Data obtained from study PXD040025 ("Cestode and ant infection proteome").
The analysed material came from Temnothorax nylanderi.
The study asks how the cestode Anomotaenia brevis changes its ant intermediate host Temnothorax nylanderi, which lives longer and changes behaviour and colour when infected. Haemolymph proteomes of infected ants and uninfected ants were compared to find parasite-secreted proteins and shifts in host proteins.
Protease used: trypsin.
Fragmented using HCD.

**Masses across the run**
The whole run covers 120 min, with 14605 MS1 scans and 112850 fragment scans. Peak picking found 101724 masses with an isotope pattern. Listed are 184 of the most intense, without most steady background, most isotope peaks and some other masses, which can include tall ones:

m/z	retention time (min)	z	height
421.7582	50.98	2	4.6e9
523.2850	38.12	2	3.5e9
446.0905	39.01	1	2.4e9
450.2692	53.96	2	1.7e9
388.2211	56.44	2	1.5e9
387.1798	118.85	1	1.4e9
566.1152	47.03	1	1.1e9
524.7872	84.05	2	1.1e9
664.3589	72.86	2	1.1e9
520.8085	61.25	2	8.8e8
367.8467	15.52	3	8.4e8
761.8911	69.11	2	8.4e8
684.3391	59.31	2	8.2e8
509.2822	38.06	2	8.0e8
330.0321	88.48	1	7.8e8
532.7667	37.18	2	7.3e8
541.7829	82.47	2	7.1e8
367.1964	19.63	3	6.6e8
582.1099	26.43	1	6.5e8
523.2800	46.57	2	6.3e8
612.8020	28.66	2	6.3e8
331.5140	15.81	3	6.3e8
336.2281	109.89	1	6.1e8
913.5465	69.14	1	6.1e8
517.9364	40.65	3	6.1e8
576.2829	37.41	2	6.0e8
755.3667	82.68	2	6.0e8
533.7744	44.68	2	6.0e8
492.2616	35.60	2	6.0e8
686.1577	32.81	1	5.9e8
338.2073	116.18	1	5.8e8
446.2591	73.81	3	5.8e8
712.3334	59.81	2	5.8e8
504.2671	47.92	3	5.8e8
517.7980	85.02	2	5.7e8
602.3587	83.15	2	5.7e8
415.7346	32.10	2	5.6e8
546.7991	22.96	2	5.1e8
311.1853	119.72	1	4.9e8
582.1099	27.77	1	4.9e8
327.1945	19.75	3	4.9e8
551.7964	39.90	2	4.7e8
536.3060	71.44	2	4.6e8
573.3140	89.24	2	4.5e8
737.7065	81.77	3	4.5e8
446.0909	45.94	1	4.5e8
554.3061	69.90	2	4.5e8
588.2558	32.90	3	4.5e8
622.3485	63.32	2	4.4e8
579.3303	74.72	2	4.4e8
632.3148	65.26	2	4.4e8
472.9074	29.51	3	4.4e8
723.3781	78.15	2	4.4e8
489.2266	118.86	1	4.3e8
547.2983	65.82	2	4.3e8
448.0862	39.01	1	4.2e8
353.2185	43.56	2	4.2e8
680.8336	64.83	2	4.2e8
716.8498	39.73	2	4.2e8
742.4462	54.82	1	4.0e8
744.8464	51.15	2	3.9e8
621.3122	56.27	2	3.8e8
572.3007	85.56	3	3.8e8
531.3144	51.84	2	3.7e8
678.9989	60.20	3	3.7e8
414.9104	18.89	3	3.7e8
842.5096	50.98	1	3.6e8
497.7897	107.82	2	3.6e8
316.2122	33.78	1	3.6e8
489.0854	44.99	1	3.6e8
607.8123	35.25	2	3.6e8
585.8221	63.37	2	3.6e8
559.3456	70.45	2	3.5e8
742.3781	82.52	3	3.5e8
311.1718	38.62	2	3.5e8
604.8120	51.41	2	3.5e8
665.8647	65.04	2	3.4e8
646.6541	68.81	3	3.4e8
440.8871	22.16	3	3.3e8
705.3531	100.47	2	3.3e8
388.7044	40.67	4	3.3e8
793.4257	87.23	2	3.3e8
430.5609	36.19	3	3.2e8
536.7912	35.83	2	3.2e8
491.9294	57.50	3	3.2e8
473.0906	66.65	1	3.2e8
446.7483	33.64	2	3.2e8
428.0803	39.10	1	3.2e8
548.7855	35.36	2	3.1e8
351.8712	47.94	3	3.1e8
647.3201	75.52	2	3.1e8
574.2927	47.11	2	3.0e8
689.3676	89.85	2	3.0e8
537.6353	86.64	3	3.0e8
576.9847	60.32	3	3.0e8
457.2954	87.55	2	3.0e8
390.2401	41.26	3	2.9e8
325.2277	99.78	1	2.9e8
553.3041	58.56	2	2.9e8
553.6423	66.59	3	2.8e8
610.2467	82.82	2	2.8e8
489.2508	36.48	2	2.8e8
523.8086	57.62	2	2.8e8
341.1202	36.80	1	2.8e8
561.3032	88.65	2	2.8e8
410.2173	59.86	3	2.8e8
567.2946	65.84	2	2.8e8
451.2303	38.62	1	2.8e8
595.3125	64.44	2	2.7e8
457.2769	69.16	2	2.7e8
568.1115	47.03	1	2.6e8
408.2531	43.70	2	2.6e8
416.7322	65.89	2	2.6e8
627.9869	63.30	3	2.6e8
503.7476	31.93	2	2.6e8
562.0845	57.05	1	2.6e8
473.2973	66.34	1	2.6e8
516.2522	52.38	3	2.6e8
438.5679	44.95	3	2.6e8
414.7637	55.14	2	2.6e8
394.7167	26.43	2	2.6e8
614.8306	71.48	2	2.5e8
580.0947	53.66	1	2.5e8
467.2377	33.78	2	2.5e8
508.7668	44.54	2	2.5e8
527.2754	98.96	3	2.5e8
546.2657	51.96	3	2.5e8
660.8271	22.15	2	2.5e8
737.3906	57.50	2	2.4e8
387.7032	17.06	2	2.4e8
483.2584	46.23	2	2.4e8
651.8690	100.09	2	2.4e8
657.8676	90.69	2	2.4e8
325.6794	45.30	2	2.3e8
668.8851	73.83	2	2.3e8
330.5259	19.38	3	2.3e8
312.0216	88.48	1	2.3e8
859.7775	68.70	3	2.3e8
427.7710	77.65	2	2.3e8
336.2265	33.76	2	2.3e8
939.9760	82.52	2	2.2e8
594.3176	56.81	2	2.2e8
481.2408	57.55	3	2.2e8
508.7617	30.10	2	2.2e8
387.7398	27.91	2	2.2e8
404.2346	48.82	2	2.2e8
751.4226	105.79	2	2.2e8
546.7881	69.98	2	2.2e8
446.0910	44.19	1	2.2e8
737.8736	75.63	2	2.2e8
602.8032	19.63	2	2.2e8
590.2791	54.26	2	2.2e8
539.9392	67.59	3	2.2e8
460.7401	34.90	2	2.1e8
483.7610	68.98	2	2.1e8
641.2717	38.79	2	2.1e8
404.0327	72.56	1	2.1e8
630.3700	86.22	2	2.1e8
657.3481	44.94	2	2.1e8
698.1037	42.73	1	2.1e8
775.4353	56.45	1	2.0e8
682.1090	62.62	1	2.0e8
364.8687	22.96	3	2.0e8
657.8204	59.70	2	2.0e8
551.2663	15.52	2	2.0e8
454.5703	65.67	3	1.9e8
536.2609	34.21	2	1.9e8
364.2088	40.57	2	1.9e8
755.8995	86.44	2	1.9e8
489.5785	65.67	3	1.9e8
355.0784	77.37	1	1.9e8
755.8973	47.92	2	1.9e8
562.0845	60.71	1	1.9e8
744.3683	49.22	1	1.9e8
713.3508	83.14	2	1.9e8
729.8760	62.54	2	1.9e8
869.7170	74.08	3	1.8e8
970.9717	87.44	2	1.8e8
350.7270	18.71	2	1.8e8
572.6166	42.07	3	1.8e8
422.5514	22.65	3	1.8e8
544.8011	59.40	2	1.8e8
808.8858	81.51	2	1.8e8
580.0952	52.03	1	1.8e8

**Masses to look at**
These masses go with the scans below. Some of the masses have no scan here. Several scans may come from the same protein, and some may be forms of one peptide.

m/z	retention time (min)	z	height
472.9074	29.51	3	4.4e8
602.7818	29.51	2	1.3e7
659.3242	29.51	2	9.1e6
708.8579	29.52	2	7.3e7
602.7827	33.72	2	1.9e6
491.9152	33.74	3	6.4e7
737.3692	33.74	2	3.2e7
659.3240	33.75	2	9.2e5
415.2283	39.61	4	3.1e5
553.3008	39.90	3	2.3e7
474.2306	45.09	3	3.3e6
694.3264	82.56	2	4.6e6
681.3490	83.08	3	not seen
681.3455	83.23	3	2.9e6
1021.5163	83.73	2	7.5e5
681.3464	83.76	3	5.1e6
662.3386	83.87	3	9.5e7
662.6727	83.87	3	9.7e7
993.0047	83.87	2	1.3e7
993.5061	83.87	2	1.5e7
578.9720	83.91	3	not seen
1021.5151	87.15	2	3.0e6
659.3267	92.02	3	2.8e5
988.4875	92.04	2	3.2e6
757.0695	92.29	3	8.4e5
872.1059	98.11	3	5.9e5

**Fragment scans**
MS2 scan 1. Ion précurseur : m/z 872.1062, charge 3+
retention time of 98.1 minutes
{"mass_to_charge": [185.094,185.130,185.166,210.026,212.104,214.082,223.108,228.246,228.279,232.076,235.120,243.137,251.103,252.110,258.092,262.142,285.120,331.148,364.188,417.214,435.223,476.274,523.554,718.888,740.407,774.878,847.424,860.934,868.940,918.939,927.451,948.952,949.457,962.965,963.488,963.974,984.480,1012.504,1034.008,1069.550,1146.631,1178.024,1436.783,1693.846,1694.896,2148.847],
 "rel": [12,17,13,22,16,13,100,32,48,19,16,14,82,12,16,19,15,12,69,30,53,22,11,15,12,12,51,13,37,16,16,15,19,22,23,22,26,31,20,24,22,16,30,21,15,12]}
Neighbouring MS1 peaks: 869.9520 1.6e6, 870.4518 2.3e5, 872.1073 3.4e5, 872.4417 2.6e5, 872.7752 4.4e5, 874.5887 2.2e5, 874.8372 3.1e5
Explained peaks: none made
Matches: unassigned

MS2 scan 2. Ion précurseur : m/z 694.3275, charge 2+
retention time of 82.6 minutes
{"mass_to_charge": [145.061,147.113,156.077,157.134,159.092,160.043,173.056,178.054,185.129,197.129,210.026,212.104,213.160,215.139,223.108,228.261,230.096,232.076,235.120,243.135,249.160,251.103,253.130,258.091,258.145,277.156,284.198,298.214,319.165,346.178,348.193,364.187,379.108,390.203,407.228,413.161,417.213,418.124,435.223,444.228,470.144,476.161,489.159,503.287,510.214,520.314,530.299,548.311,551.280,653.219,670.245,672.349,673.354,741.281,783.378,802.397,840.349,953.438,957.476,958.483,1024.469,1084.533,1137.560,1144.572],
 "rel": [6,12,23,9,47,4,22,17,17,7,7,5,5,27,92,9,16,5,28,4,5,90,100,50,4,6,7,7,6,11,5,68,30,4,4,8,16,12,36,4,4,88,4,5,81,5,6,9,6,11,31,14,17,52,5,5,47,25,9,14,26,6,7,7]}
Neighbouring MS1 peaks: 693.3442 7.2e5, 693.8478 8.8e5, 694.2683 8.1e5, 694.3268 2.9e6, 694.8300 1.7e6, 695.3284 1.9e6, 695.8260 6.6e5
Explained peaks:
- 156.077: y1
- 253.130: y2
- 413.161: y3
- 510.214: y4
- 670.245: y5
- 741.281: y6
- 840.349: y7
- 953.438: y8
- 1024.469: y9
- 1137.560: y10
- 251.103: b2
- 364.187: b3
- 435.223: b4
- 548.311: b5
- 235.120: y2-H2O
- 346.178: b3-H2O
- 417.213: b4-H2O
- 530.299: b5-H2O
- 223.108: a2
- 407.228: a4
- 520.314: a5
- 157.134: int(LA-CO)
- 185.129: int(LA)
- 213.160: int(LV)
- 230.096: int(C[+57.0215]P-CO)
- 232.076: int(AC[+57.0215])
- 249.160: int(YL-CO)
- 258.091: int(C[+57.0215]P)
- 277.156: int(YL)
- 284.198: int(ALV)
- 298.214: int(LAL)
- 348.193: int(YLA)
- 418.124: int(C[+57.0215]PC[+57.0215])
- 444.228: int(LVAC[+57.0215])
- 489.159: int(AC[+57.0215]PC[+57.0215])
Matches:
1. SYLALVAC[+57.0215]PC[+57.0215]PH	0.99
Source protein: Apolipophorins (DBV15_00558, A0A4S2KSG0, Temnothorax longispinosus)

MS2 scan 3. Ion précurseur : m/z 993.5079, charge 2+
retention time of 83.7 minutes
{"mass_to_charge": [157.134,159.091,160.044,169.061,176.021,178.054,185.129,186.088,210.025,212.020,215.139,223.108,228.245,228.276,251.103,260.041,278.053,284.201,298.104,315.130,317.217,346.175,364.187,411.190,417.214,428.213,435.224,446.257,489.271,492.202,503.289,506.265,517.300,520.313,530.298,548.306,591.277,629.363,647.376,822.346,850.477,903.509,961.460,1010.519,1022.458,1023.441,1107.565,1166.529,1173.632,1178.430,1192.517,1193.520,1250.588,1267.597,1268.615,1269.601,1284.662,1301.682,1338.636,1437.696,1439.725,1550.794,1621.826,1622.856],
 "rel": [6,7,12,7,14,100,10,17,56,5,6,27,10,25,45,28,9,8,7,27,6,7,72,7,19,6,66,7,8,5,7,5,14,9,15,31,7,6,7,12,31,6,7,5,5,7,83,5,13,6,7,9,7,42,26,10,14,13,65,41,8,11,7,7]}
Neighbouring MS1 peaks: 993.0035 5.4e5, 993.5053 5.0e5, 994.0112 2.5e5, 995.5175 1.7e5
Explained peaks:
- 317.217: y3
- 446.257: y4
- 517.300: y5
- 850.477: y8
- 1010.519: y9
- 1107.565: y10
- 1267.597: y11
- 1338.636: y12
- 1437.696: y13
- 1550.794: y14
- 1621.826: y15
- 251.103: b2
- 364.187: b3
- 435.224: b4
- 548.306: b5
- 647.376: b6
- 346.175: b3-H2O
- 417.214: b4-H2O
- 530.298: b5-H2O
- 629.363: b6-H2O
- 223.108: a2
- 520.313: a5
- 157.134: int(LA-CO)
- 185.129: int(LA)
- 492.202: int(PC[+57.0215]PH)
Matches:
1. SYLALVAC[+57.0215]PC[+57.0215]PHVAEGLK selected as M+1	0.99
Source protein: Apolipophorins (DBV15_00558, A0A4S2KSG0, Temnothorax longispinosus)

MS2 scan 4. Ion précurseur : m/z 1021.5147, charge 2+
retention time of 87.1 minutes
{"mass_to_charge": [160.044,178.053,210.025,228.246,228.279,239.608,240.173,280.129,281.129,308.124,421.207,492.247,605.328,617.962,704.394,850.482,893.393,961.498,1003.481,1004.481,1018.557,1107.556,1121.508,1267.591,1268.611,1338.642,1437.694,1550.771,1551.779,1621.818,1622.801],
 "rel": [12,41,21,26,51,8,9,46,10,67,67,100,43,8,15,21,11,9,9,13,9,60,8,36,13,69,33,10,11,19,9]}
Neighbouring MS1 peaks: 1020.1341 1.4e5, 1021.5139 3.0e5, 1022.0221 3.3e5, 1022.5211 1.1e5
Explained peaks:
- 850.482: y8
- 1107.556: y10
- 1267.591: y11
- 1338.642: y12
- 1437.694: y13
- 1550.771: y14
- 1621.818: y15
- 308.124: b2
- 421.207: b3
- 492.247: b4
- 605.328: b5
- 704.394: b6
- 280.129: a2
- 1551.779: y14 M+1
Matches:
1. [+57.0215]-SYLALVAC[+57.0215]PC[+57.0215]PHVAEGLK	0.35
2. another sequence or form	0.65
Source protein: Apolipophorins (DBV15_00558, A0A4S2KSG0, Temnothorax longispinosus), if the peptide is right

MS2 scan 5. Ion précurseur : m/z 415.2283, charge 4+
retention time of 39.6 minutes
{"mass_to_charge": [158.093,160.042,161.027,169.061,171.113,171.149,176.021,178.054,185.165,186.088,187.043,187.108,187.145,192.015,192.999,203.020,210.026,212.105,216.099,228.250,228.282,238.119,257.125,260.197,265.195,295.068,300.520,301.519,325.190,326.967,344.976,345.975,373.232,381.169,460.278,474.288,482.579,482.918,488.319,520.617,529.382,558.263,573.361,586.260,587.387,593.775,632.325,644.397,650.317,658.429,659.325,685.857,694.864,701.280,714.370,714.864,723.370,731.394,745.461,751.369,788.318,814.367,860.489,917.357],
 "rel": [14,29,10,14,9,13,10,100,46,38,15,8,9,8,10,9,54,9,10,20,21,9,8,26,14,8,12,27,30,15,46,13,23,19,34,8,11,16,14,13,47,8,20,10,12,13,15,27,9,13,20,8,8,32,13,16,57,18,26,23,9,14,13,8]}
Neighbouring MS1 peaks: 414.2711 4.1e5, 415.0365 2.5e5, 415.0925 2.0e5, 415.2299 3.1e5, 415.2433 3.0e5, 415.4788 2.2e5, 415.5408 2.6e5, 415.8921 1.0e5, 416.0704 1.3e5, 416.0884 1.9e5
Explained peaks:
- 260.197: y2
- 529.382: y4
- 265.195: y4²⁺
- 658.429: y5
- 745.461: y6
- 373.232: y6²⁺
- 860.489: y7
- 694.864: y11²⁺
- 723.370: y12²⁺
- 482.579: y12³⁺
- 685.857: y11-H2O²⁺
- 714.370: y12-H2O²⁺
- 714.864: y12-NH3²⁺
- 185.165: a2
Matches:
1. VLGNREEDSEIRIK	0.99
Source protein: Apolipophorins (DBV15_00558, A0A4S2KSG0, Temnothorax longispinosus)

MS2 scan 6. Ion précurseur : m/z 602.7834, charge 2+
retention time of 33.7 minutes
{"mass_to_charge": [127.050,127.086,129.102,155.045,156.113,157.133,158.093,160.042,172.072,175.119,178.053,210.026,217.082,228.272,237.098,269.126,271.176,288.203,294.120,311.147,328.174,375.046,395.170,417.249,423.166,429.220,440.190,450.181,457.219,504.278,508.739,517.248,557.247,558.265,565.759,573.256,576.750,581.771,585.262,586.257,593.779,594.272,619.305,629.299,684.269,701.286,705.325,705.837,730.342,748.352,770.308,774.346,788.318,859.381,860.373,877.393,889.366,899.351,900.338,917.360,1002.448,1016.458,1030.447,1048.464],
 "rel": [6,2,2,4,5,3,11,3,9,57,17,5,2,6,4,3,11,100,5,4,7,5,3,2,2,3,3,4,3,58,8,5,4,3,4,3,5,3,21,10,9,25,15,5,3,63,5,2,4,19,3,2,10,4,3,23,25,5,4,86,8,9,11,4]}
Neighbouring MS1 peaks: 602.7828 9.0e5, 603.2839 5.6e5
Explained peaks:
- 175.119: y1
- 288.203: y2
- 417.249: y3
- 504.278: y4
- 619.305: y5
- 748.352: y6
- 877.393: y7
- 517.248: y8²⁺
- 172.072: b2
- 328.174: b3
- 457.219: b4
- 586.257: b5
- 701.286: b6
- 788.318: b7
- 917.360: b8
- 1030.447: b9
- 158.093: y1-NH3
- 271.176: y2-NH3
- 730.342: y6-H2O
- 859.381: y7-H2O
- 860.373: y7-NH3
- 1016.458: y8-NH3
- 508.739: y8-NH3²⁺
- 565.759: y9-NH3²⁺
- 155.045: b2-NH3
- 311.147: b3-NH3
- 440.190: b4-NH3
- 770.308: b7-H2O
- 899.351: b8-H2O
- 900.338: b8-NH3
- 450.181: b8-H2O²⁺
- 429.220: a4
- 558.265: a5
- 889.366: a8
- 1002.448: a9
- 593.779: parent-H2O²⁺
- 594.272: parent-NH3²⁺
- 217.082: int(SE)
Matches:
1. GNREEDSEIR	0.99
Source protein: Apolipophorins (DBV15_00558, A0A4S2KSG0, Temnothorax longispinosus)

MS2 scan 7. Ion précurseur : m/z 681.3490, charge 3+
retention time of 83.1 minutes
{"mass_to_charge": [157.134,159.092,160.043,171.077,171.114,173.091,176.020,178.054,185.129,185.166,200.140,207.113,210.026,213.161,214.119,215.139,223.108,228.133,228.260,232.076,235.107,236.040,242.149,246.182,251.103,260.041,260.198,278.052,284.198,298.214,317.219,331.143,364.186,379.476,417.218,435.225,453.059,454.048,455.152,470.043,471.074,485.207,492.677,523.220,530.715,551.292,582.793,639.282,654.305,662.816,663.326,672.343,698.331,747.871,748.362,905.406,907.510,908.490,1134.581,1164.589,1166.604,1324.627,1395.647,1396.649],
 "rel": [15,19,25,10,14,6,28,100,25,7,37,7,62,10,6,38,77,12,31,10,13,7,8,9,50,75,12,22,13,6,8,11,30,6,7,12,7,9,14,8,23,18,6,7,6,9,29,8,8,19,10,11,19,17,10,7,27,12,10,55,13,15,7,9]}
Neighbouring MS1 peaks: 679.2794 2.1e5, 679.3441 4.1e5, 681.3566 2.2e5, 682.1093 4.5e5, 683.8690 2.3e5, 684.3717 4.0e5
Against scan 2, this peptide measures about 654.38 Da heavier. Recurring here: that scan's b2, b3 and b4. Moved by the same mass: that scan's y2 to 907.510 (y8 here), y4 to 1164.589 (y10 here), y5 to 1324.627 (y11 here), y6 to 1395.647 (y12 here).
Explained peaks:
- 260.198: y2
- 317.219: y3
- 907.510: y8
- 1164.589: y10
- 582.793: y10²⁺
- 1324.627: y11
- 662.816: y11²⁺
- 1395.647: y12
- 698.331: y12²⁺
- 747.871: y13²⁺
- 251.103: b2
- 364.186: b3
- 435.225: b4
- 654.305: y11-NH3²⁺
- 417.218: b4-H2O
- 223.108: a2
- 284.198: int(ALV)
- 298.214: int(LAL)
- 331.143: int(VAC[+57.0215])
- 1396.649: y12 M+1
Matches:
1. SYLALVAC[+57.0215]PC[+57.0215]PH[+57.0215]VAEGLK	0.60
2. SYLALVAC[+57.0215]PC[+57.0215]PHVAE[+57.0215]GLK	0.10
3. another sequence or form	0.30
Positional isomers that this scan does not fully resolve.
Source protein: Apolipophorins (DBV15_00558, A0A4S2KSG0, Temnothorax longispinosus), if the peptide is right

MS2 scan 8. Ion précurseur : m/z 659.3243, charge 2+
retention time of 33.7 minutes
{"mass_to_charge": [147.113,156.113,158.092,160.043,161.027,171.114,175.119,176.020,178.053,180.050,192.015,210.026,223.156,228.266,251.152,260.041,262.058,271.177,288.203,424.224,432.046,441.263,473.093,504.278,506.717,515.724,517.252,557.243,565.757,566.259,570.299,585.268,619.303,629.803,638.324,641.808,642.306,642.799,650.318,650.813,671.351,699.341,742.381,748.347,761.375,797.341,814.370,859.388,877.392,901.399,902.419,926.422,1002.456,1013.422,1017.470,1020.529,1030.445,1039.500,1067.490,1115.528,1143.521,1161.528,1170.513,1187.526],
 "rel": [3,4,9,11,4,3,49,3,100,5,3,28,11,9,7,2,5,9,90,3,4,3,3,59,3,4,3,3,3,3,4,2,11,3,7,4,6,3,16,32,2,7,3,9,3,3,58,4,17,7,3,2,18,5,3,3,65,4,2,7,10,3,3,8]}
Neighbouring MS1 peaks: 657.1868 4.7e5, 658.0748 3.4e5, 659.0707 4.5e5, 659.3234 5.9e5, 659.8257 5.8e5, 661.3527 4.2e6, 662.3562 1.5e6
Relative to scan 6, the neutral mass is about 113.08 Da heavier. The two peak together, so the shorter may have broken off the longer in the ion source. Recurring here: scan 6's y1, y2, y4, y5, y6, y7 and y8²⁺. Moved by the same mass: that scan's b3 to 441.263 (b4 here), b4 to 570.299 (b5 here), b5 to 699.341 (b6 here), b6 to 814.370 (b7 here), b7 to 901.399 (b8 here).
Explained peaks:
- 175.119: y1
- 288.203: y2
- 504.278: y4
- 619.303: y5
- 748.347: y6
- 877.392: y7
- 517.252: y8²⁺
- 171.114: b2
- 441.263: b4
- 570.299: b5
- 699.341: b6
- 814.370: b7
- 901.399: b8
- 1030.445: b9
- 515.724: b9²⁺
- 1143.521: b10
- 158.092: y1-NH3
- 271.177: y2-NH3
- 859.388: y7-H2O
- 565.757: y9-NH3²⁺
- 1187.526: y10-NH3
- 424.224: b4-NH3
- 797.341: b7-NH3
- 1013.422: b9-NH3
- 506.717: b9-H2O²⁺
- 671.351: a6
- 1002.456: a9
- 1115.528: a10
- 650.318: parent-H2O²⁺
- 650.813: parent-NH3²⁺
- 566.259: y9-NH3²⁺ M+1
Matches:
1. LGNREEDSEIR	0.99
Source protein: Apolipophorins (DBV15_00558, A0A4S2KSG0, Temnothorax longispinosus)

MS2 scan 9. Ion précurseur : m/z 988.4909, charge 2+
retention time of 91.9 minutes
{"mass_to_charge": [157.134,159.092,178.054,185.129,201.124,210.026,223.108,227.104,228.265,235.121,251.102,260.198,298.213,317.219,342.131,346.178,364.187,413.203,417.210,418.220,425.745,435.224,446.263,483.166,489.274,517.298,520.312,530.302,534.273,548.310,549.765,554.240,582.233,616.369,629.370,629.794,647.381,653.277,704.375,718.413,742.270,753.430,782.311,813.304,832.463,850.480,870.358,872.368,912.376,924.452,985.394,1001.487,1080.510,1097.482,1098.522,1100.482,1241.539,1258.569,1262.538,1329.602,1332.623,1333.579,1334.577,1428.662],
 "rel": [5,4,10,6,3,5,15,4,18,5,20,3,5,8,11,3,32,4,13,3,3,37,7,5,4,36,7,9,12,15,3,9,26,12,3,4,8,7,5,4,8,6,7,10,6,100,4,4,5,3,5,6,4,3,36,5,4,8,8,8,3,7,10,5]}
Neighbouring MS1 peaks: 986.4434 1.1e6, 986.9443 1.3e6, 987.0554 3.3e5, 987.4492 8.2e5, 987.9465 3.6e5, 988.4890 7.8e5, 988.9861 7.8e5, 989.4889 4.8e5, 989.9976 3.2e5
Relative to scan 2, the neutral mass is about 588.33 Da heavier. Recurring here: that scan's b2, b3, b4 and b5. Moved by the same mass: that scan's y3 to 1001.487 (y9 here), y4 to 1098.522 (y10 here), y5 to 1258.569 (y11 here), y6 to 1329.602 (y12 here), y7 to 1428.662 (y13 here).
Explained peaks:
- 260.198: y2
- 317.219: y3
- 446.263: y4
- 517.298: y5
- 616.369: y6
- 753.430: y7
- 850.480: y8
- 1001.487: y9
- 1098.522: y10
- 549.765: y10²⁺
- 1258.569: y11
- 1329.602: y12
- 1428.662: y13
- 251.102: b2
- 364.187: b3
- 435.224: b4
- 548.310: b5
- 647.381: b6
- 718.413: b7
- 832.463: y8-H2O
- 1080.510: y10-H2O
- 1241.539: y11-NH3
- 346.178: b3-H2O
- 417.210: b4-H2O
- 530.302: b5-H2O
- 629.370: b6-H2O
- 223.108: a2
- 520.312: a5
- 157.134: int(LA-CO)
- 185.129: int(LA)
- 235.121: int(PH)
- 298.213: int(LAL)
- 483.166: int(PC[+47.9847]PH)
- 582.233: int(PC[+47.9847]PHV)
- 653.277: int(PC[+47.9847]PHVA)
Matches:
1. SYLALVAC[+57.0215]PC[+47.9847]PHVAEGLK	0.90
Source protein: Apolipophorins (DBV15_00558, A0A4S2KSG0, Temnothorax longispinosus)

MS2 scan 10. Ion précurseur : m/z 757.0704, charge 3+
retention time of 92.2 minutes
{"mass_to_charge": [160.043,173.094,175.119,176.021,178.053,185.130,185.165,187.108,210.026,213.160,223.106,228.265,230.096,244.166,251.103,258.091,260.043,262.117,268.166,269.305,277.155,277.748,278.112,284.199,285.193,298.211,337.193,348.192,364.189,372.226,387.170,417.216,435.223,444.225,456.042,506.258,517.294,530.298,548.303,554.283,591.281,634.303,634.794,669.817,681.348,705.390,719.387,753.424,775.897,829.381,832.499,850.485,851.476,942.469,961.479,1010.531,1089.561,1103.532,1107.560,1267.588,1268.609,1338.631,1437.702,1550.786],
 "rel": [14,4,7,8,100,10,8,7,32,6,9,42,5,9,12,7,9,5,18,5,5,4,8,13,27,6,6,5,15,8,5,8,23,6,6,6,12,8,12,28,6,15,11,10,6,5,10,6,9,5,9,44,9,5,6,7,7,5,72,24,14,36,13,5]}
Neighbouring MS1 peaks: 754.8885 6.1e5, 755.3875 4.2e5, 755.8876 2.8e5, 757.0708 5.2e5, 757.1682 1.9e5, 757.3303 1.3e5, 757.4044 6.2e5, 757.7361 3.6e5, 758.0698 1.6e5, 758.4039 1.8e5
Relative to scan 9, the neutral mass is about 293.22 Da heavier. Shared peaks include scan 9's y5, y7 and y8.
Explained peaks:
- 517.294: y5
- 753.424: y7
- 850.485: y8
- 1107.560: y10
- 554.283: y10²⁺
- 1267.588: y11
- 634.303: y11²⁺
- 1338.631: y12
- 669.817: y12²⁺
- 1437.702: y13
- 1550.786: y14
- 775.897: y14²⁺
- 285.193: b2
- 372.226: b3
- 832.499: b7
- 1089.561: y10-H2O
- 268.166: b2-NH3
- 284.199: int(ALV)
- 298.211: int(LAL)
- 348.192: int(YLA)
- 364.189: int(SYL)
- 435.223: int(SYLA)
Matches:
1. IK[+43.0058]SYLALVAC[+57.0215]PC[+57.0215]PHVAEGLK	0.90
Source protein: Apolipophorins (DBV15_00558, A0A4S2KSG0, Temnothorax longispinosus)

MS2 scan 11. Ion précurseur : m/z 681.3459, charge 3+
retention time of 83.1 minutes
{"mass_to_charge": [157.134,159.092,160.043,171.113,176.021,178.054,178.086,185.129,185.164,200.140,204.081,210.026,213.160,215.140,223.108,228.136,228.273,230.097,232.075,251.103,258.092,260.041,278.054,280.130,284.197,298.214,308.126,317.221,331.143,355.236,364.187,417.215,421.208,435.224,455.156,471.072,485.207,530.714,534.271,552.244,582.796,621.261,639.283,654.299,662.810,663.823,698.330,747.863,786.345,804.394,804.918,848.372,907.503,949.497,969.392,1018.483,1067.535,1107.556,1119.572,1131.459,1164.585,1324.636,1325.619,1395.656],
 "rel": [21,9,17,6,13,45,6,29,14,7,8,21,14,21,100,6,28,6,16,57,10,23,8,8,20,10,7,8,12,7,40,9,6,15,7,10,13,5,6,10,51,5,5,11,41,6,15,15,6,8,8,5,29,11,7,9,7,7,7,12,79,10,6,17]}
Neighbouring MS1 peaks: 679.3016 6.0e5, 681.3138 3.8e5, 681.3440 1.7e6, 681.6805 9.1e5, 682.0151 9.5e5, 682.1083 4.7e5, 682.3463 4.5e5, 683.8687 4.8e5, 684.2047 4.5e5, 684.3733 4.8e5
Relative to scan 9, this peptide measures about 66.05 Da heavier. Shared peaks include that scan's b2, b3, b4 and y3. Moved by the same mass, divided by the ion's charge: scan 9's y9 to 1067.535, y10 to 1164.585, y10²⁺ to 582.796, y12 to 1395.656.
Explained peaks:
- 317.221: y3
- 907.503: y8
- 1067.535: y9
- 534.271: y9²⁺
- 1164.585: y10
- 582.796: y10²⁺
- 662.810: y11²⁺
- 1395.656: y12
- 698.330: y12²⁺
- 747.863: y13²⁺
- 251.103: b2
- 364.187: b3
- 435.224: b4
- 654.299: y11-NH3²⁺
- 417.215: b4-H2O
- 223.108: a2
- 157.134: int(LA-CO)
- 171.113: int(VA)
- 185.129: int(LA)
- 185.164: int(LV-CO)
- 204.081: int(AC[+57.0215]-CO)
- 213.160: int(LV)
- 230.097: int(C[+57.0215]P-CO)
- 232.075: int(AC[+57.0215])
- 258.092: int(C[+57.0215]P)
- 284.197: int(ALV)
- 298.214: int(LAL)
- 331.143: int(VAC[+57.0215])
- 355.236: int(ALVA)
Matches:
1. SYLALVAC[+57.0215]PC[+57.0215]PH[+57.0215]VAEGLK	0.60
2. SYLALVAC[+57.0215]PC[+57.0215]PHVAE[+57.0215]GLK	0.10
3. another sequence or form	0.30
Positional isomers that this scan does not fully resolve.
Source protein: Apolipophorins (DBV15_00558, A0A4S2KSG0, Temnothorax longispinosus), if the peptide is right

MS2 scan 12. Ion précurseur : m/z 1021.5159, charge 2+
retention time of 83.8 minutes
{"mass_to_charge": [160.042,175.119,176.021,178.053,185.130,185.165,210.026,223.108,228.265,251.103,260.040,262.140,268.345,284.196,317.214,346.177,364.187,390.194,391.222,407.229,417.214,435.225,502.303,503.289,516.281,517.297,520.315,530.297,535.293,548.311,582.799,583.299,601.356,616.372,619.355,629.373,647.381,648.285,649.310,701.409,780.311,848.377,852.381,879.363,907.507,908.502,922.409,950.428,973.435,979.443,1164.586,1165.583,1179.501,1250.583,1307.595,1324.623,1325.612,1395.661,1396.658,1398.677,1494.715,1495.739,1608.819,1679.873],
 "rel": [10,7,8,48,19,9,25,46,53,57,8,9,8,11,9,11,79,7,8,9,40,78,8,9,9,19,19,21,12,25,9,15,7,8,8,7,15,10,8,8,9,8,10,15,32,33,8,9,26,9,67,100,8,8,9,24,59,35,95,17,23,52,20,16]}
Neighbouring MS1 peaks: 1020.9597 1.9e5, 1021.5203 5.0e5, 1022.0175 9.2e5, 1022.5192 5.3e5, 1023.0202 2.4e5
Against scan 9, the neutral mass is about 66.05 Da heavier. Shared peaks include scan 9's b2, b3, b4, b5, b6, y3, y5 and y6. Shifted by that mass, divided by the ion's charge: scan 9's y10 to 1164.586, y10²⁺ to 582.799, y11 to 1324.623, y12 to 1395.661, y13 to 1494.715.
Explained peaks:
- 317.214: y3
- 517.297: y5
- 616.372: y6
- 907.507: y8
- 1164.586: y10
- 582.799: y10²⁺
- 1324.623: y11
- 1395.661: y12
- 1494.715: y13
- 251.103: b2
- 364.187: b3
- 435.225: b4
- 548.311: b5
- 647.381: b6
- 1307.595: y11-NH3
- 346.177: b3-H2O
- 417.214: b4-H2O
- 530.297: b5-H2O
- 629.373: b6-H2O
- 223.108: a2
- 407.229: a4
- 520.315: a5
- 185.130: int(LA)
- 284.196: int(ALV)
Matches:
1. SYLALVAC[+57.0215]PC[+57.0215]PH[+57.0215]VAEGLK	0.75
2. another sequence or form	0.25
Source protein: Apolipophorins (DBV15_00558, A0A4S2KSG0, Temnothorax longispinosus), if the peptide is right

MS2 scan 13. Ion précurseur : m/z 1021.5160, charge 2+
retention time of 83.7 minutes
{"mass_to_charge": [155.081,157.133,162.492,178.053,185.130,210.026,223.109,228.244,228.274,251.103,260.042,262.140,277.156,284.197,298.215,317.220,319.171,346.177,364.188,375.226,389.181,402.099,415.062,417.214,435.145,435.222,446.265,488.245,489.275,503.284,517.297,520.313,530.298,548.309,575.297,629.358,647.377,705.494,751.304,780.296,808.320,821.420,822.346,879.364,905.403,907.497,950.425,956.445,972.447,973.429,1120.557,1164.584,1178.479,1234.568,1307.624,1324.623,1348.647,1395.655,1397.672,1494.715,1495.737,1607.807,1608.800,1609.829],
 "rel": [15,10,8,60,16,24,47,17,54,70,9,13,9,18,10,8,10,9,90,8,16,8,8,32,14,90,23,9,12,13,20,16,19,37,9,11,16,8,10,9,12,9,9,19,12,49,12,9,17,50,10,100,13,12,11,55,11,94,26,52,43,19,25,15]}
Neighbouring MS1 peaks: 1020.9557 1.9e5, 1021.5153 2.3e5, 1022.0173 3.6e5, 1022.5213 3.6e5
Against scan 9, the neutral mass is about 66.05 Da heavier. Shared peaks include that scan's b2, b3, b4, b5, b6, y3, y4 and y5. Shifted by that mass: that scan's y10 to 1164.584, y11 to 1324.623, y12 to 1395.655, y13 to 1494.715.
Explained peaks:
- 317.220: y3
- 446.265: y4
- 517.297: y5
- 907.497: y8
- 1164.584: y10
- 1324.623: y11
- 1395.655: y12
- 1494.715: y13
- 1607.807: y14
- 251.103: b2
- 364.188: b3
- 435.222: b4
- 548.309: b5
- 647.377: b6
- 346.177: b3-H2O
- 417.214: b4-H2O
- 530.298: b5-H2O
- 629.358: b6-H2O
- 223.109: a2
- 520.313: a5
- 157.133: int(LA-CO)
- 185.130: int(LA)
- 277.156: int(YL)
- 284.197: int(ALV)
- 298.215: int(LAL)
- 1608.800: y14 M+1
Matches:
1. SYLALVAC[+57.0215]PC[+57.0215]PH[+57.0215]VAEGLK	0.70
2. another sequence or form	0.30
Source protein: Apolipophorins (DBV15_00558, A0A4S2KSG0, Temnothorax longispinosus), if the peptide is right

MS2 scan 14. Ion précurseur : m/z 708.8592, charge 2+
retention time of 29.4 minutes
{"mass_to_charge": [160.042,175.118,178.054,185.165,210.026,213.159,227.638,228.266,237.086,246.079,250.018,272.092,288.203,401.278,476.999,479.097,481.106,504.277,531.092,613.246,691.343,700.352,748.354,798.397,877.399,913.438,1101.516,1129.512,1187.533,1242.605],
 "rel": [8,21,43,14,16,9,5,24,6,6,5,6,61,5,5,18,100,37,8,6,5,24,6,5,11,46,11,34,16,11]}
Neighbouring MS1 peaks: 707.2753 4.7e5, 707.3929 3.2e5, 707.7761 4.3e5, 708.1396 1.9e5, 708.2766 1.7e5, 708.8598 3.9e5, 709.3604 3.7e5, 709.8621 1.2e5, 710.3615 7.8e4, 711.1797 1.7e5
Compared with scan 8, this peptide measures about 99.07 Da heavier. Shared peaks include that scan's y1, y2, y4, y6 and y7. Moved by the same mass: scan 8's b6 to 798.397 (b7 here), b7 to 913.438 (b8 here), b9 to 1129.512 (b10 here), b10 to 1242.605 (b11 here).
Explained peaks:
- 175.118: y1
- 288.203: y2
- 504.277: y4
- 748.354: y6
- 877.399: y7
- 213.159: b2
- 798.397: b7
- 913.438: b8
- 1129.512: b10
- 1242.605: b11
- 1187.533: y10-NH3
- 185.165: a2
- 1101.516: a10
- 700.352: parent-NH3²⁺
Matches:
1. VLGNREEDSEIR	0.99
Source protein: Apolipophorins (DBV15_00558, A0A4S2KSG0, Temnothorax longispinosus)

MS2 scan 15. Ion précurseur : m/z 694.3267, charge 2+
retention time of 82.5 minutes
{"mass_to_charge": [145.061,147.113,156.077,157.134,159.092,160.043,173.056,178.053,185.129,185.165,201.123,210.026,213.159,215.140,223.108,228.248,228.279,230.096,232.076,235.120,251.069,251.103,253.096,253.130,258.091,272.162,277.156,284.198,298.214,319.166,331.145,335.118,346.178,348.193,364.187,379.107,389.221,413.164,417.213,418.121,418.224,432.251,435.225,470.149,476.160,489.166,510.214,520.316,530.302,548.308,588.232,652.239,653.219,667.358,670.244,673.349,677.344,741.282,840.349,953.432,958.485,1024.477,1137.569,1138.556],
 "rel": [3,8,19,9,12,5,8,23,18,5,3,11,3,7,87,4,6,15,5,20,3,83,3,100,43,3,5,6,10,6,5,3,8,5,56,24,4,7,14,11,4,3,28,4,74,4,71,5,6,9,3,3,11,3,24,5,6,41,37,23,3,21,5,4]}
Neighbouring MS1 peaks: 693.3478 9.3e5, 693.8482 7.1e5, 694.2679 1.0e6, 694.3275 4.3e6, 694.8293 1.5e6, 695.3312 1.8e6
The same precursor as scan 2 and at about the same time. Shared peaks include scan 2's y2, y3, y4, y5, y6, y7, y8 and y9.
Explained peaks:
- 156.077: y1
- 253.130: y2
- 413.164: y3
- 510.214: y4
- 670.244: y5
- 741.282: y6
- 840.349: y7
- 953.432: y8
- 1024.477: y9
- 251.103: b2
- 364.187: b3
- 435.225: b4
- 548.308: b5
- 235.120: y2-H2O
- 346.178: b3-H2O
- 417.213: b4-H2O
- 530.302: b5-H2O
- 223.108: a2
- 520.316: a5
- 157.134: int(LA-CO)
- 185.129: int(LA)
- 185.165: int(LV-CO)
- 213.159: int(LV)
- 230.096: int(C[+57.0215]P-CO)
- 232.076: int(AC[+57.0215])
- 258.091: int(C[+57.0215]P)
- 277.156: int(YL)
- 284.198: int(ALV)
- 298.214: int(LAL)
- 331.145: int(VAC[+57.0215])
- 348.193: int(YLA)
- 418.121: int(C[+57.0215]PC[+57.0215])
Matches:
1. SYLALVAC[+57.0215]PC[+57.0215]PH	0.99
Source protein: Apolipophorins (DBV15_00558, A0A4S2KSG0, Temnothorax longispinosus)

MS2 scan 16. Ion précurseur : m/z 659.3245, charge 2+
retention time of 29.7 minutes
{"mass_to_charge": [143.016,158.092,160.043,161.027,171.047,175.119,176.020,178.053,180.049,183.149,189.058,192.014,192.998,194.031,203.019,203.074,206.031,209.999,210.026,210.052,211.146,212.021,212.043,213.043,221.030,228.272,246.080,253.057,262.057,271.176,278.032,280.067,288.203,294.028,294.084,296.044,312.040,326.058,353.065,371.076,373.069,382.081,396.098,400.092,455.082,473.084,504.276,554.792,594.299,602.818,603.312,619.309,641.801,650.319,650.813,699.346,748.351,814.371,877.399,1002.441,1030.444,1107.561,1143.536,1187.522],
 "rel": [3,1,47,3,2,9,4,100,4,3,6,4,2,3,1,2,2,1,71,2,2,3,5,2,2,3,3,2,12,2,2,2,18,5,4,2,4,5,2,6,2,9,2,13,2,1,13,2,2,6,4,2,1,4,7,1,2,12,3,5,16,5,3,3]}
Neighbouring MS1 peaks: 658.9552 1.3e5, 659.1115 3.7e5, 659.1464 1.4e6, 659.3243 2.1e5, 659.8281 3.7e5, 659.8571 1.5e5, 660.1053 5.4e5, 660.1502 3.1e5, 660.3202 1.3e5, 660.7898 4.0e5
The same precursor as scan 8, but 4 min earlier. Shared peaks include scan 8's b9, b10, y1, y2, y4, y5, y6 and y7.
Explained peaks:
- 175.119: y1
- 288.203: y2
- 504.276: y4
- 619.309: y5
- 748.351: y6
- 877.399: y7
- 699.346: b6
- 814.371: b7
- 1030.444: b9
- 1143.536: b10
- 158.092: y1-NH3
- 271.176: y2-NH3
- 1187.522: y10-NH3
- 650.319: parent-H2O²⁺
- 650.813: parent-NH3²⁺
Matches:
1. LGNREEDSEIR	0.99
Source protein: Apolipophorins (DBV15_00558, A0A4S2KSG0, Temnothorax longispinosus)

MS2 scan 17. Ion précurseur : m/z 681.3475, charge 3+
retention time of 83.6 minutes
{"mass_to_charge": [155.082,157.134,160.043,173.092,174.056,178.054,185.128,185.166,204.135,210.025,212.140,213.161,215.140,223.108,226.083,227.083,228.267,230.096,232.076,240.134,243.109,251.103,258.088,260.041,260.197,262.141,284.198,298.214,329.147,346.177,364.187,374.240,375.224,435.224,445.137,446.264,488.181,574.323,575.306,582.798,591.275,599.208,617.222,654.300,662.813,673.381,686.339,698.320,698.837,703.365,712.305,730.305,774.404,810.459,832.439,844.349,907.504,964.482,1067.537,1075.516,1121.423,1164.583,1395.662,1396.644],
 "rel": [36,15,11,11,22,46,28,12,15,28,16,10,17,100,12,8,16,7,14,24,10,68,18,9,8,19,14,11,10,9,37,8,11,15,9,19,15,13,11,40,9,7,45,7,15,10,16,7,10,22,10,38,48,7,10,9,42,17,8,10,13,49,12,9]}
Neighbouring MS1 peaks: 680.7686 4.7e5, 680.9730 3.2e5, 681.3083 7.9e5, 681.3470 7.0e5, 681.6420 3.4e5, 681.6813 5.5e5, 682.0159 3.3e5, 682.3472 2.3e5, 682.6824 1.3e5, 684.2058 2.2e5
Relative to scan 9, the neutral mass is about 66.05 Da heavier. Recurring here: that scan's b2, b3 and b4. Moved by the same mass, divided by the ion's charge: scan 9's y9 to 1067.537, y10 to 1164.583, y10²⁺ to 582.798, y12 to 1395.662.
Explained peaks:
- 204.135: y1
- 374.240: y3
- 574.323: y5
- 673.381: y6
- 810.459: y7
- 907.504: y8
- 1067.537: y9
- 1164.583: y10
- 582.798: y10²⁺
- 662.813: y11²⁺
- 1395.662: y12
- 698.320: y12²⁺
- 251.103: b2
- 364.187: b3
- 435.224: b4
- 654.300: y11-NH3²⁺
- 346.177: b3-H2O
- 223.108: a2
- 284.198: int(ALV)
- 298.214: int(LAL)
- 591.275: int(PC[+57.0215]PHV)
Matches:
1. SYLALVAC[+57.0215]PC[+57.0215]PHVAEGLK[+57.0215]	0.65
2. another sequence or form	0.35
Source protein: Apolipophorins (DBV15_00558, A0A4S2KSG0, Temnothorax longispinosus), if the peptide is right

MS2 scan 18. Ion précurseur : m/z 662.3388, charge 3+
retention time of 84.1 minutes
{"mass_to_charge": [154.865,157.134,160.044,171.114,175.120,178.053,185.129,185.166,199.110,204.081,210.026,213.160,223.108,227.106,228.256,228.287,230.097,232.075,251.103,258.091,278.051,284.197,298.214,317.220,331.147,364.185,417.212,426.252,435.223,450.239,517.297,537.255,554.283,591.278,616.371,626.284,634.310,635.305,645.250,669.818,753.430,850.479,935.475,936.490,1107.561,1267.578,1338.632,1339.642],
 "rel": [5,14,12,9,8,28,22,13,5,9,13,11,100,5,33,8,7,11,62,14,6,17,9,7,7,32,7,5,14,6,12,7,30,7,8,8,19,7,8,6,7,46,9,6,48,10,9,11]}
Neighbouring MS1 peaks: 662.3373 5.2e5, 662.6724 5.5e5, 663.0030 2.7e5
Compared with scan 9, this peptide measures about 9.03 Da heavier. Shared peaks include scan 9's b2, b3, b4, y3, y5, y6, y7 and y8. Moved by the same mass, divided by the ion's charge: scan 9's y10 to 1107.561, y10²⁺ to 554.283, y11 to 1267.578, y12 to 1338.632.
Explained peaks:
- 317.220: y3
- 517.297: y5
- 616.371: y6
- 753.430: y7
- 850.479: y8
- 1107.561: y10
- 554.283: y10²⁺
- 1267.578: y11
- 634.310: y11²⁺
- 1338.632: y12
- 669.818: y12²⁺
- 251.103: b2
- 364.185: b3
- 435.223: b4
- 417.212: b4-H2O
- 223.108: a2
- 157.134: int(LA-CO)
- 171.114: int(VA)
- 185.129: int(LA)
- 185.166: int(LV-CO)
- 204.081: int(AC[+57.0215]-CO)
- 213.160: int(LV)
- 230.097: int(C[+57.0215]P-CO)
- 232.075: int(AC[+57.0215])
- 258.091: int(C[+57.0215]P)
- 284.197: int(ALV)
- 298.214: int(LAL)
- 1339.642: y12 M+1
Matches:
1. SYLALVAC[+57.0215]PC[+57.0215]PHVAEGLK	0.99
Source protein: Apolipophorins (DBV15_00558, A0A4S2KSG0, Temnothorax longispinosus)

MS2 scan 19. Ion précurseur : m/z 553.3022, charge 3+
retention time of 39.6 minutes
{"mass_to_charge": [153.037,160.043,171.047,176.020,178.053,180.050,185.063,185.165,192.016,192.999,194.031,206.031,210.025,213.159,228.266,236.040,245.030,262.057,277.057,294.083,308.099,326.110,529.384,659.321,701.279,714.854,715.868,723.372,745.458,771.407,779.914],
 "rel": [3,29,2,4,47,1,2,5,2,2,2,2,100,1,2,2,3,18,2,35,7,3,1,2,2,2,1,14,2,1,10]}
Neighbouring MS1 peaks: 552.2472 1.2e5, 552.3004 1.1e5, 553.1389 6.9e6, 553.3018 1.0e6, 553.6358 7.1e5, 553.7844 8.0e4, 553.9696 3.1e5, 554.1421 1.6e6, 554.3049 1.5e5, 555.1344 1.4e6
The same neutral mass as scan 5, at another charge and at about the same time. Shared peaks include scan 5's y4, y6 and y12²⁺.
Explained peaks:
- 529.384: y4
- 745.458: y6
- 723.372: y12²⁺
- 779.914: y13²⁺
- 213.159: b2
- 714.854: y12-NH3²⁺
- 771.407: y13-NH3²⁺
- 185.165: a2
Matches:
1. VLGNREEDSEIRIK	0.90
Source protein: Apolipophorins (DBV15_00558, A0A4S2KSG0, Temnothorax longispinosus)

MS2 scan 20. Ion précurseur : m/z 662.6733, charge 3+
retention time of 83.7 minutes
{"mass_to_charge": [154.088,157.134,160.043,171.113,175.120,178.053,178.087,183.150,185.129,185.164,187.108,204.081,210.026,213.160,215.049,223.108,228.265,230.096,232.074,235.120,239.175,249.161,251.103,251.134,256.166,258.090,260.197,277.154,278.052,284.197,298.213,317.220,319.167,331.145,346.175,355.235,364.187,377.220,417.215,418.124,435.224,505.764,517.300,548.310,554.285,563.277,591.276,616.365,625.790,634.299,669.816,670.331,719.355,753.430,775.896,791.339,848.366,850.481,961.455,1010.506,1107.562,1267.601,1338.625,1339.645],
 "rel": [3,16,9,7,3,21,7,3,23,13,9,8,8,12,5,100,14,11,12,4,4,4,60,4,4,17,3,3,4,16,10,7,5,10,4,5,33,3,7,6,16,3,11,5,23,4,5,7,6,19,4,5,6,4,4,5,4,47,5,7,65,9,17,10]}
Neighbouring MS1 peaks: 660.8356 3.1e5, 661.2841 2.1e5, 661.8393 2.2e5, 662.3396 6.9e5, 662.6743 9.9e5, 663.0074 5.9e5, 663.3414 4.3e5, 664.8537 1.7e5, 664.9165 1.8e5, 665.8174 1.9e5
Explained peaks:
- 260.197: y2
- 317.220: y3
- 517.300: y5
- 616.365: y6
- 753.430: y7
- 377.220: y7²⁺
- 850.481: y8
- 1010.506: y9
- 505.764: y9²⁺
- 1107.562: y10
- 554.285: y10²⁺
- 1267.601: y11
- 634.299: y11²⁺
- 1338.625: y12
- 669.816: y12²⁺
- 719.355: y13²⁺
- 775.896: y14²⁺
- 251.103: b2
- 364.187: b3
- 435.224: b4
- 548.310: b5
- 625.790: y11-NH3²⁺
- 346.175: b3-H2O
- 417.215: b4-H2O
- 223.108: a2
- 157.134: int(LA-CO)
- 171.113: int(VA)
- 185.129: int(LA)
- 185.164: int(LV-CO)
- 204.081: int(AC[+57.0215]-CO)
- 213.160: int(LV)
- 230.096: int(C[+57.0215]P-CO)
- 232.074: int(AC[+57.0215])
- 235.120: int(PH)
- 249.161: int(YL-CO)
- 258.090: int(C[+57.0215]P)
- 277.154: int(YL)
- 284.197: int(ALV)
- 298.213: int(LAL)
- 331.145: int(VAC[+57.0215])
- 355.235: int(ALVA)
- 418.124: int(C[+57.0215]PC[+57.0215])
- 591.276: int(PC[+57.0215]PHV)
Matches:
1. SYLALVAC[+57.0215]PC[+57.0215]PHVAEGLK selected as M+1	0.99
Source protein: Apolipophorins (DBV15_00558, A0A4S2KSG0, Temnothorax longispinosus)

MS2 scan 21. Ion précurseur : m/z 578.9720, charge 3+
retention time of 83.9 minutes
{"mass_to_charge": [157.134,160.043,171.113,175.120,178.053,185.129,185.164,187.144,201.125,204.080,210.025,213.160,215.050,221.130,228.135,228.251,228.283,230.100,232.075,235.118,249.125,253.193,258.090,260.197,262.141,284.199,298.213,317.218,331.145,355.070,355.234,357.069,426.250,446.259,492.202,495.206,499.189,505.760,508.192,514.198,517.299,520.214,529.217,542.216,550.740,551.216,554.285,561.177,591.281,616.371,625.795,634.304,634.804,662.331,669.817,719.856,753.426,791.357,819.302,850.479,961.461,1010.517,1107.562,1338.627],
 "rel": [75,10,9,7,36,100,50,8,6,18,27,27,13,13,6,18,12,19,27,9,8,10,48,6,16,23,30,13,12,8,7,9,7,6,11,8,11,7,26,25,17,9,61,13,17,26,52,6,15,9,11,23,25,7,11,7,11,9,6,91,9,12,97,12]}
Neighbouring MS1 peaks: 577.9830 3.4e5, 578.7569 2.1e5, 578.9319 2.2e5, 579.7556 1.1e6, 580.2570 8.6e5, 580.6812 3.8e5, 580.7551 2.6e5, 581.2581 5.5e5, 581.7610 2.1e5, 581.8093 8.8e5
Relative to scan 18, the neutral mass is about 250.10 Da lighter. Recurring here: scan 18's y6, y7, y8, y10, y10²⁺, y11²⁺, y12 and y12²⁺. Moved by the same mass: scan 18's b4 to 185.129 (b2 here).
Explained peaks:
- 260.197: y2
- 317.218: y3
- 446.259: y4
- 517.299: y5
- 616.371: y6
- 753.426: y7
- 850.479: y8
- 1010.517: y9
- 505.760: y9²⁺
- 1107.562: y10
- 554.285: y10²⁺
- 634.304: y11²⁺
- 1338.627: y12
- 669.817: y12²⁺
- 185.129: b2
- 298.213: b3
- 157.134: a2
- 171.113: int(VA)
- 185.164: int(LV-CO)
- 204.080: int(AC[+57.0215]-CO)
- 213.160: int(LV)
- 232.075: int(AC[+57.0215])
- 235.118: int(PH)
- 258.090: int(C[+57.0215]P)
- 284.199: int(ALV)
- 331.145: int(VAC[+57.0215])
- 355.234: int(ALVA)
- 492.202: int(PC[+57.0215]PH)
- 634.804: y11²⁺ M+1
Matches:
1. LALVAC[+57.0215]PC[+57.0215]PHVAEGLK	0.99
Source protein: Apolipophorins (DBV15_00558, A0A4S2KSG0, Temnothorax longispinosus)

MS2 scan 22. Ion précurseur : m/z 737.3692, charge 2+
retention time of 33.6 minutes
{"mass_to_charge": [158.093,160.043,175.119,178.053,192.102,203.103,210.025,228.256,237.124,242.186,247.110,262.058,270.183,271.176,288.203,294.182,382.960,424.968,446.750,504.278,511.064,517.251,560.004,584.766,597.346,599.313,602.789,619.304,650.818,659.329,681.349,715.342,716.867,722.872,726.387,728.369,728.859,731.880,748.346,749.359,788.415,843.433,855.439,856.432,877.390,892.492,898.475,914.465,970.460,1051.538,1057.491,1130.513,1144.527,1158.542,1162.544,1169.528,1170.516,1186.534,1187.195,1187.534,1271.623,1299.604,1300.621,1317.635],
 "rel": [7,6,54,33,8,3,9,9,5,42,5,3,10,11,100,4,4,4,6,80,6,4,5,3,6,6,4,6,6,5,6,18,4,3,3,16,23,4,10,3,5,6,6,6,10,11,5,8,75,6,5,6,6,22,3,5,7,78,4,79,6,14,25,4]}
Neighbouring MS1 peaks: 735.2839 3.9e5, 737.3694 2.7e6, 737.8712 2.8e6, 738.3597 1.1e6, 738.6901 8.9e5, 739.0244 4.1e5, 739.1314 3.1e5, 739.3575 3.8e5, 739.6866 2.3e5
Relative to scan 14, the neutral mass is about 57.02 Da heavier. Shared peaks include that scan's y1, y2, y4, y6 and y7. Moved by the same mass: that scan's b2 to 270.183, b8 to 970.460, b10 to 1186.534, b11 to 1299.604.
Explained peaks:
- 175.119: y1
- 288.203: y2
- 504.278: y4
- 619.304: y5
- 748.346: y6
- 877.390: y7
- 517.251: y8²⁺
- 602.789: y10²⁺
- 1317.635: y11
- 659.329: y11²⁺
- 270.183: b2
- 597.346: b5
- 726.387: b6
- 855.439: b7
- 970.460: b8
- 1057.491: b9
- 1186.534: b10
- 1299.604: b11
- 158.093: y1-NH3
- 271.176: y2-NH3
- 1130.513: y9-NH3
- 1187.534: y10-NH3
- 1300.621: y11-NH3
- 650.818: y11-NH3²⁺
- 584.766: b10-H2O²⁺
- 242.186: a2
- 1158.542: a10
- 1271.623: a11
- 728.369: parent-H2O²⁺
- 728.859: parent-NH3²⁺
Matches:
1. [+57.0215]-VLGNREEDSEIR	0.85
2. another sequence or form	0.15
Source protein: Apolipophorins (DBV15_00558, A0A4S2KSG0, Temnothorax longispinosus)

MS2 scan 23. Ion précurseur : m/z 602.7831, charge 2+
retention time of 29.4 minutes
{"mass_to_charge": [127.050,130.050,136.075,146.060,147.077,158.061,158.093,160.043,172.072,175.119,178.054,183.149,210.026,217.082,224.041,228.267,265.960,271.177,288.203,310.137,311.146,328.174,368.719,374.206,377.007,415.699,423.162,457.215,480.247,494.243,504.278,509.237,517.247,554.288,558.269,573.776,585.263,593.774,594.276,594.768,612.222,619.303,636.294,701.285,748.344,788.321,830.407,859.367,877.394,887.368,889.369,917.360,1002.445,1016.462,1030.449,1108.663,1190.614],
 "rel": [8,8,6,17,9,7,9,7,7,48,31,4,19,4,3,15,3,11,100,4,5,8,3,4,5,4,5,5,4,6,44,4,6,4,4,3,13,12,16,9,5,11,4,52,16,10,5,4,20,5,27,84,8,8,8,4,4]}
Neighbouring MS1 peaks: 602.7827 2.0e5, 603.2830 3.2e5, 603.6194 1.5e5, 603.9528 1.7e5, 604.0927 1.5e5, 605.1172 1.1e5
The same precursor as scan 6, but 4 min earlier. The peaks in common include that scan's b9, y1, y2, y4, y5, y6, y7 and y8²⁺.
Explained peaks:
- 175.119: y1
- 288.203: y2
- 504.278: y4
- 619.303: y5
- 748.344: y6
- 877.394: y7
- 517.247: y8²⁺
- 172.072: b2
- 328.174: b3
- 457.215: b4
- 701.285: b6
- 788.321: b7
- 917.360: b8
- 1030.449: b9
- 158.093: y1-NH3
- 271.177: y2-NH3
- 1016.462: y8-NH3
- 311.146: b3-NH3
- 889.369: a8
- 1002.445: a9
- 593.774: parent-H2O²⁺
- 594.276: parent-NH3²⁺
- 217.082: int(SE)
Matches:
1. GNREEDSEIR	0.99
Source protein: Apolipophorins (DBV15_00558, A0A4S2KSG0, Temnothorax longispinosus)

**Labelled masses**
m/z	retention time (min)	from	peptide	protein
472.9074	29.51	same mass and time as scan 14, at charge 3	VLGNREEDSEIR	Apolipophorins (A0A4S2KSG0)
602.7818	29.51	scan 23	GNREEDSEIR	Apolipophorins (A0A4S2KSG0)
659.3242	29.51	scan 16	LGNREEDSEIR	Apolipophorins (A0A4S2KSG0)
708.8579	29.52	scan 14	VLGNREEDSEIR	Apolipophorins (A0A4S2KSG0)
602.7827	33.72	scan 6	GNREEDSEIR	Apolipophorins (A0A4S2KSG0)
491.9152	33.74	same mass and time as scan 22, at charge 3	[+57.0215]-VLGNREEDSEIR	Apolipophorins (A0A4S2KSG0)
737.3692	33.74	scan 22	[+57.0215]-VLGNREEDSEIR	Apolipophorins (A0A4S2KSG0)
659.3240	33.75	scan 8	LGNREEDSEIR	Apolipophorins (A0A4S2KSG0)
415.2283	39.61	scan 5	VLGNREEDSEIRIK	Apolipophorins (A0A4S2KSG0)
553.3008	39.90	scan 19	VLGNREEDSEIRIK	Apolipophorins (A0A4S2KSG0)
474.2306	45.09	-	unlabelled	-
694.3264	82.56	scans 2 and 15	SYLALVAC[+57.0215]PC[+57.0215]PH	Apolipophorins (A0A4S2KSG0)
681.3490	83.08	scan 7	SYLALVAC[+57.0215]PC[+57.0215]PH[+57.0215]VAEGLK (uncertain)	Apolipophorins (A0A4S2KSG0), if the peptide is right
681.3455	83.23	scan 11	SYLALVAC[+57.0215]PC[+57.0215]PH[+57.0215]VAEGLK (uncertain)	Apolipophorins (A0A4S2KSG0), if the peptide is right
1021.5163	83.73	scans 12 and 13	SYLALVAC[+57.0215]PC[+57.0215]PH[+57.0215]VAEGLK (uncertain)	Apolipophorins (A0A4S2KSG0), if the peptide is right
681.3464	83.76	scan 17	SYLALVAC[+57.0215]PC[+57.0215]PHVAEGLK[+57.0215] (uncertain)	Apolipophorins (A0A4S2KSG0), if the peptide is right
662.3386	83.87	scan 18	SYLALVAC[+57.0215]PC[+57.0215]PHVAEGLK	Apolipophorins (A0A4S2KSG0)
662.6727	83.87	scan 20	SYLALVAC[+57.0215]PC[+57.0215]PHVAEGLK selected as M+1	Apolipophorins (A0A4S2KSG0)
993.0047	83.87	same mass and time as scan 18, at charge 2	SYLALVAC[+57.0215]PC[+57.0215]PHVAEGLK	Apolipophorins (A0A4S2KSG0)
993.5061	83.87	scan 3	SYLALVAC[+57.0215]PC[+57.0215]PHVAEGLK selected as M+1	Apolipophorins (A0A4S2KSG0)
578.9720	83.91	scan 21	LALVAC[+57.0215]PC[+57.0215]PHVAEGLK	Apolipophorins (A0A4S2KSG0)
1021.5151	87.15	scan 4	[+57.0215]-SYLALVAC[+57.0215]PC[+57.0215]PHVAEGLK (only a guess)	Apolipophorins (A0A4S2KSG0), if the peptide is right
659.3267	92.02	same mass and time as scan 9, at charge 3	SYLALVAC[+57.0215]PC[+47.9847]PHVAEGLK	Apolipophorins (A0A4S2KSG0)
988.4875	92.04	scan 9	SYLALVAC[+57.0215]PC[+47.9847]PHVAEGLK	Apolipophorins (A0A4S2KSG0)
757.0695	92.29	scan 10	IK[+43.0058]SYLALVAC[+57.0215]PC[+57.0215]PHVAEGLK	Apolipophorins (A0A4S2KSG0)
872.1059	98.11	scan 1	unlabelled	-

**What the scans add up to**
- Scans 2, 3, 5, 6, 8, 9, 10, 14, 15, 16, 18, 19, 20, 21, 22 and 23: 8 peptides of Apolipophorins (DBV15_00558, A0A4S2KSG0, Temnothorax longispinosus). These scans cover residues 576-607 of its 3437 residues. Scans 4, 7, 11, 12, 13 and 17 may belong here too.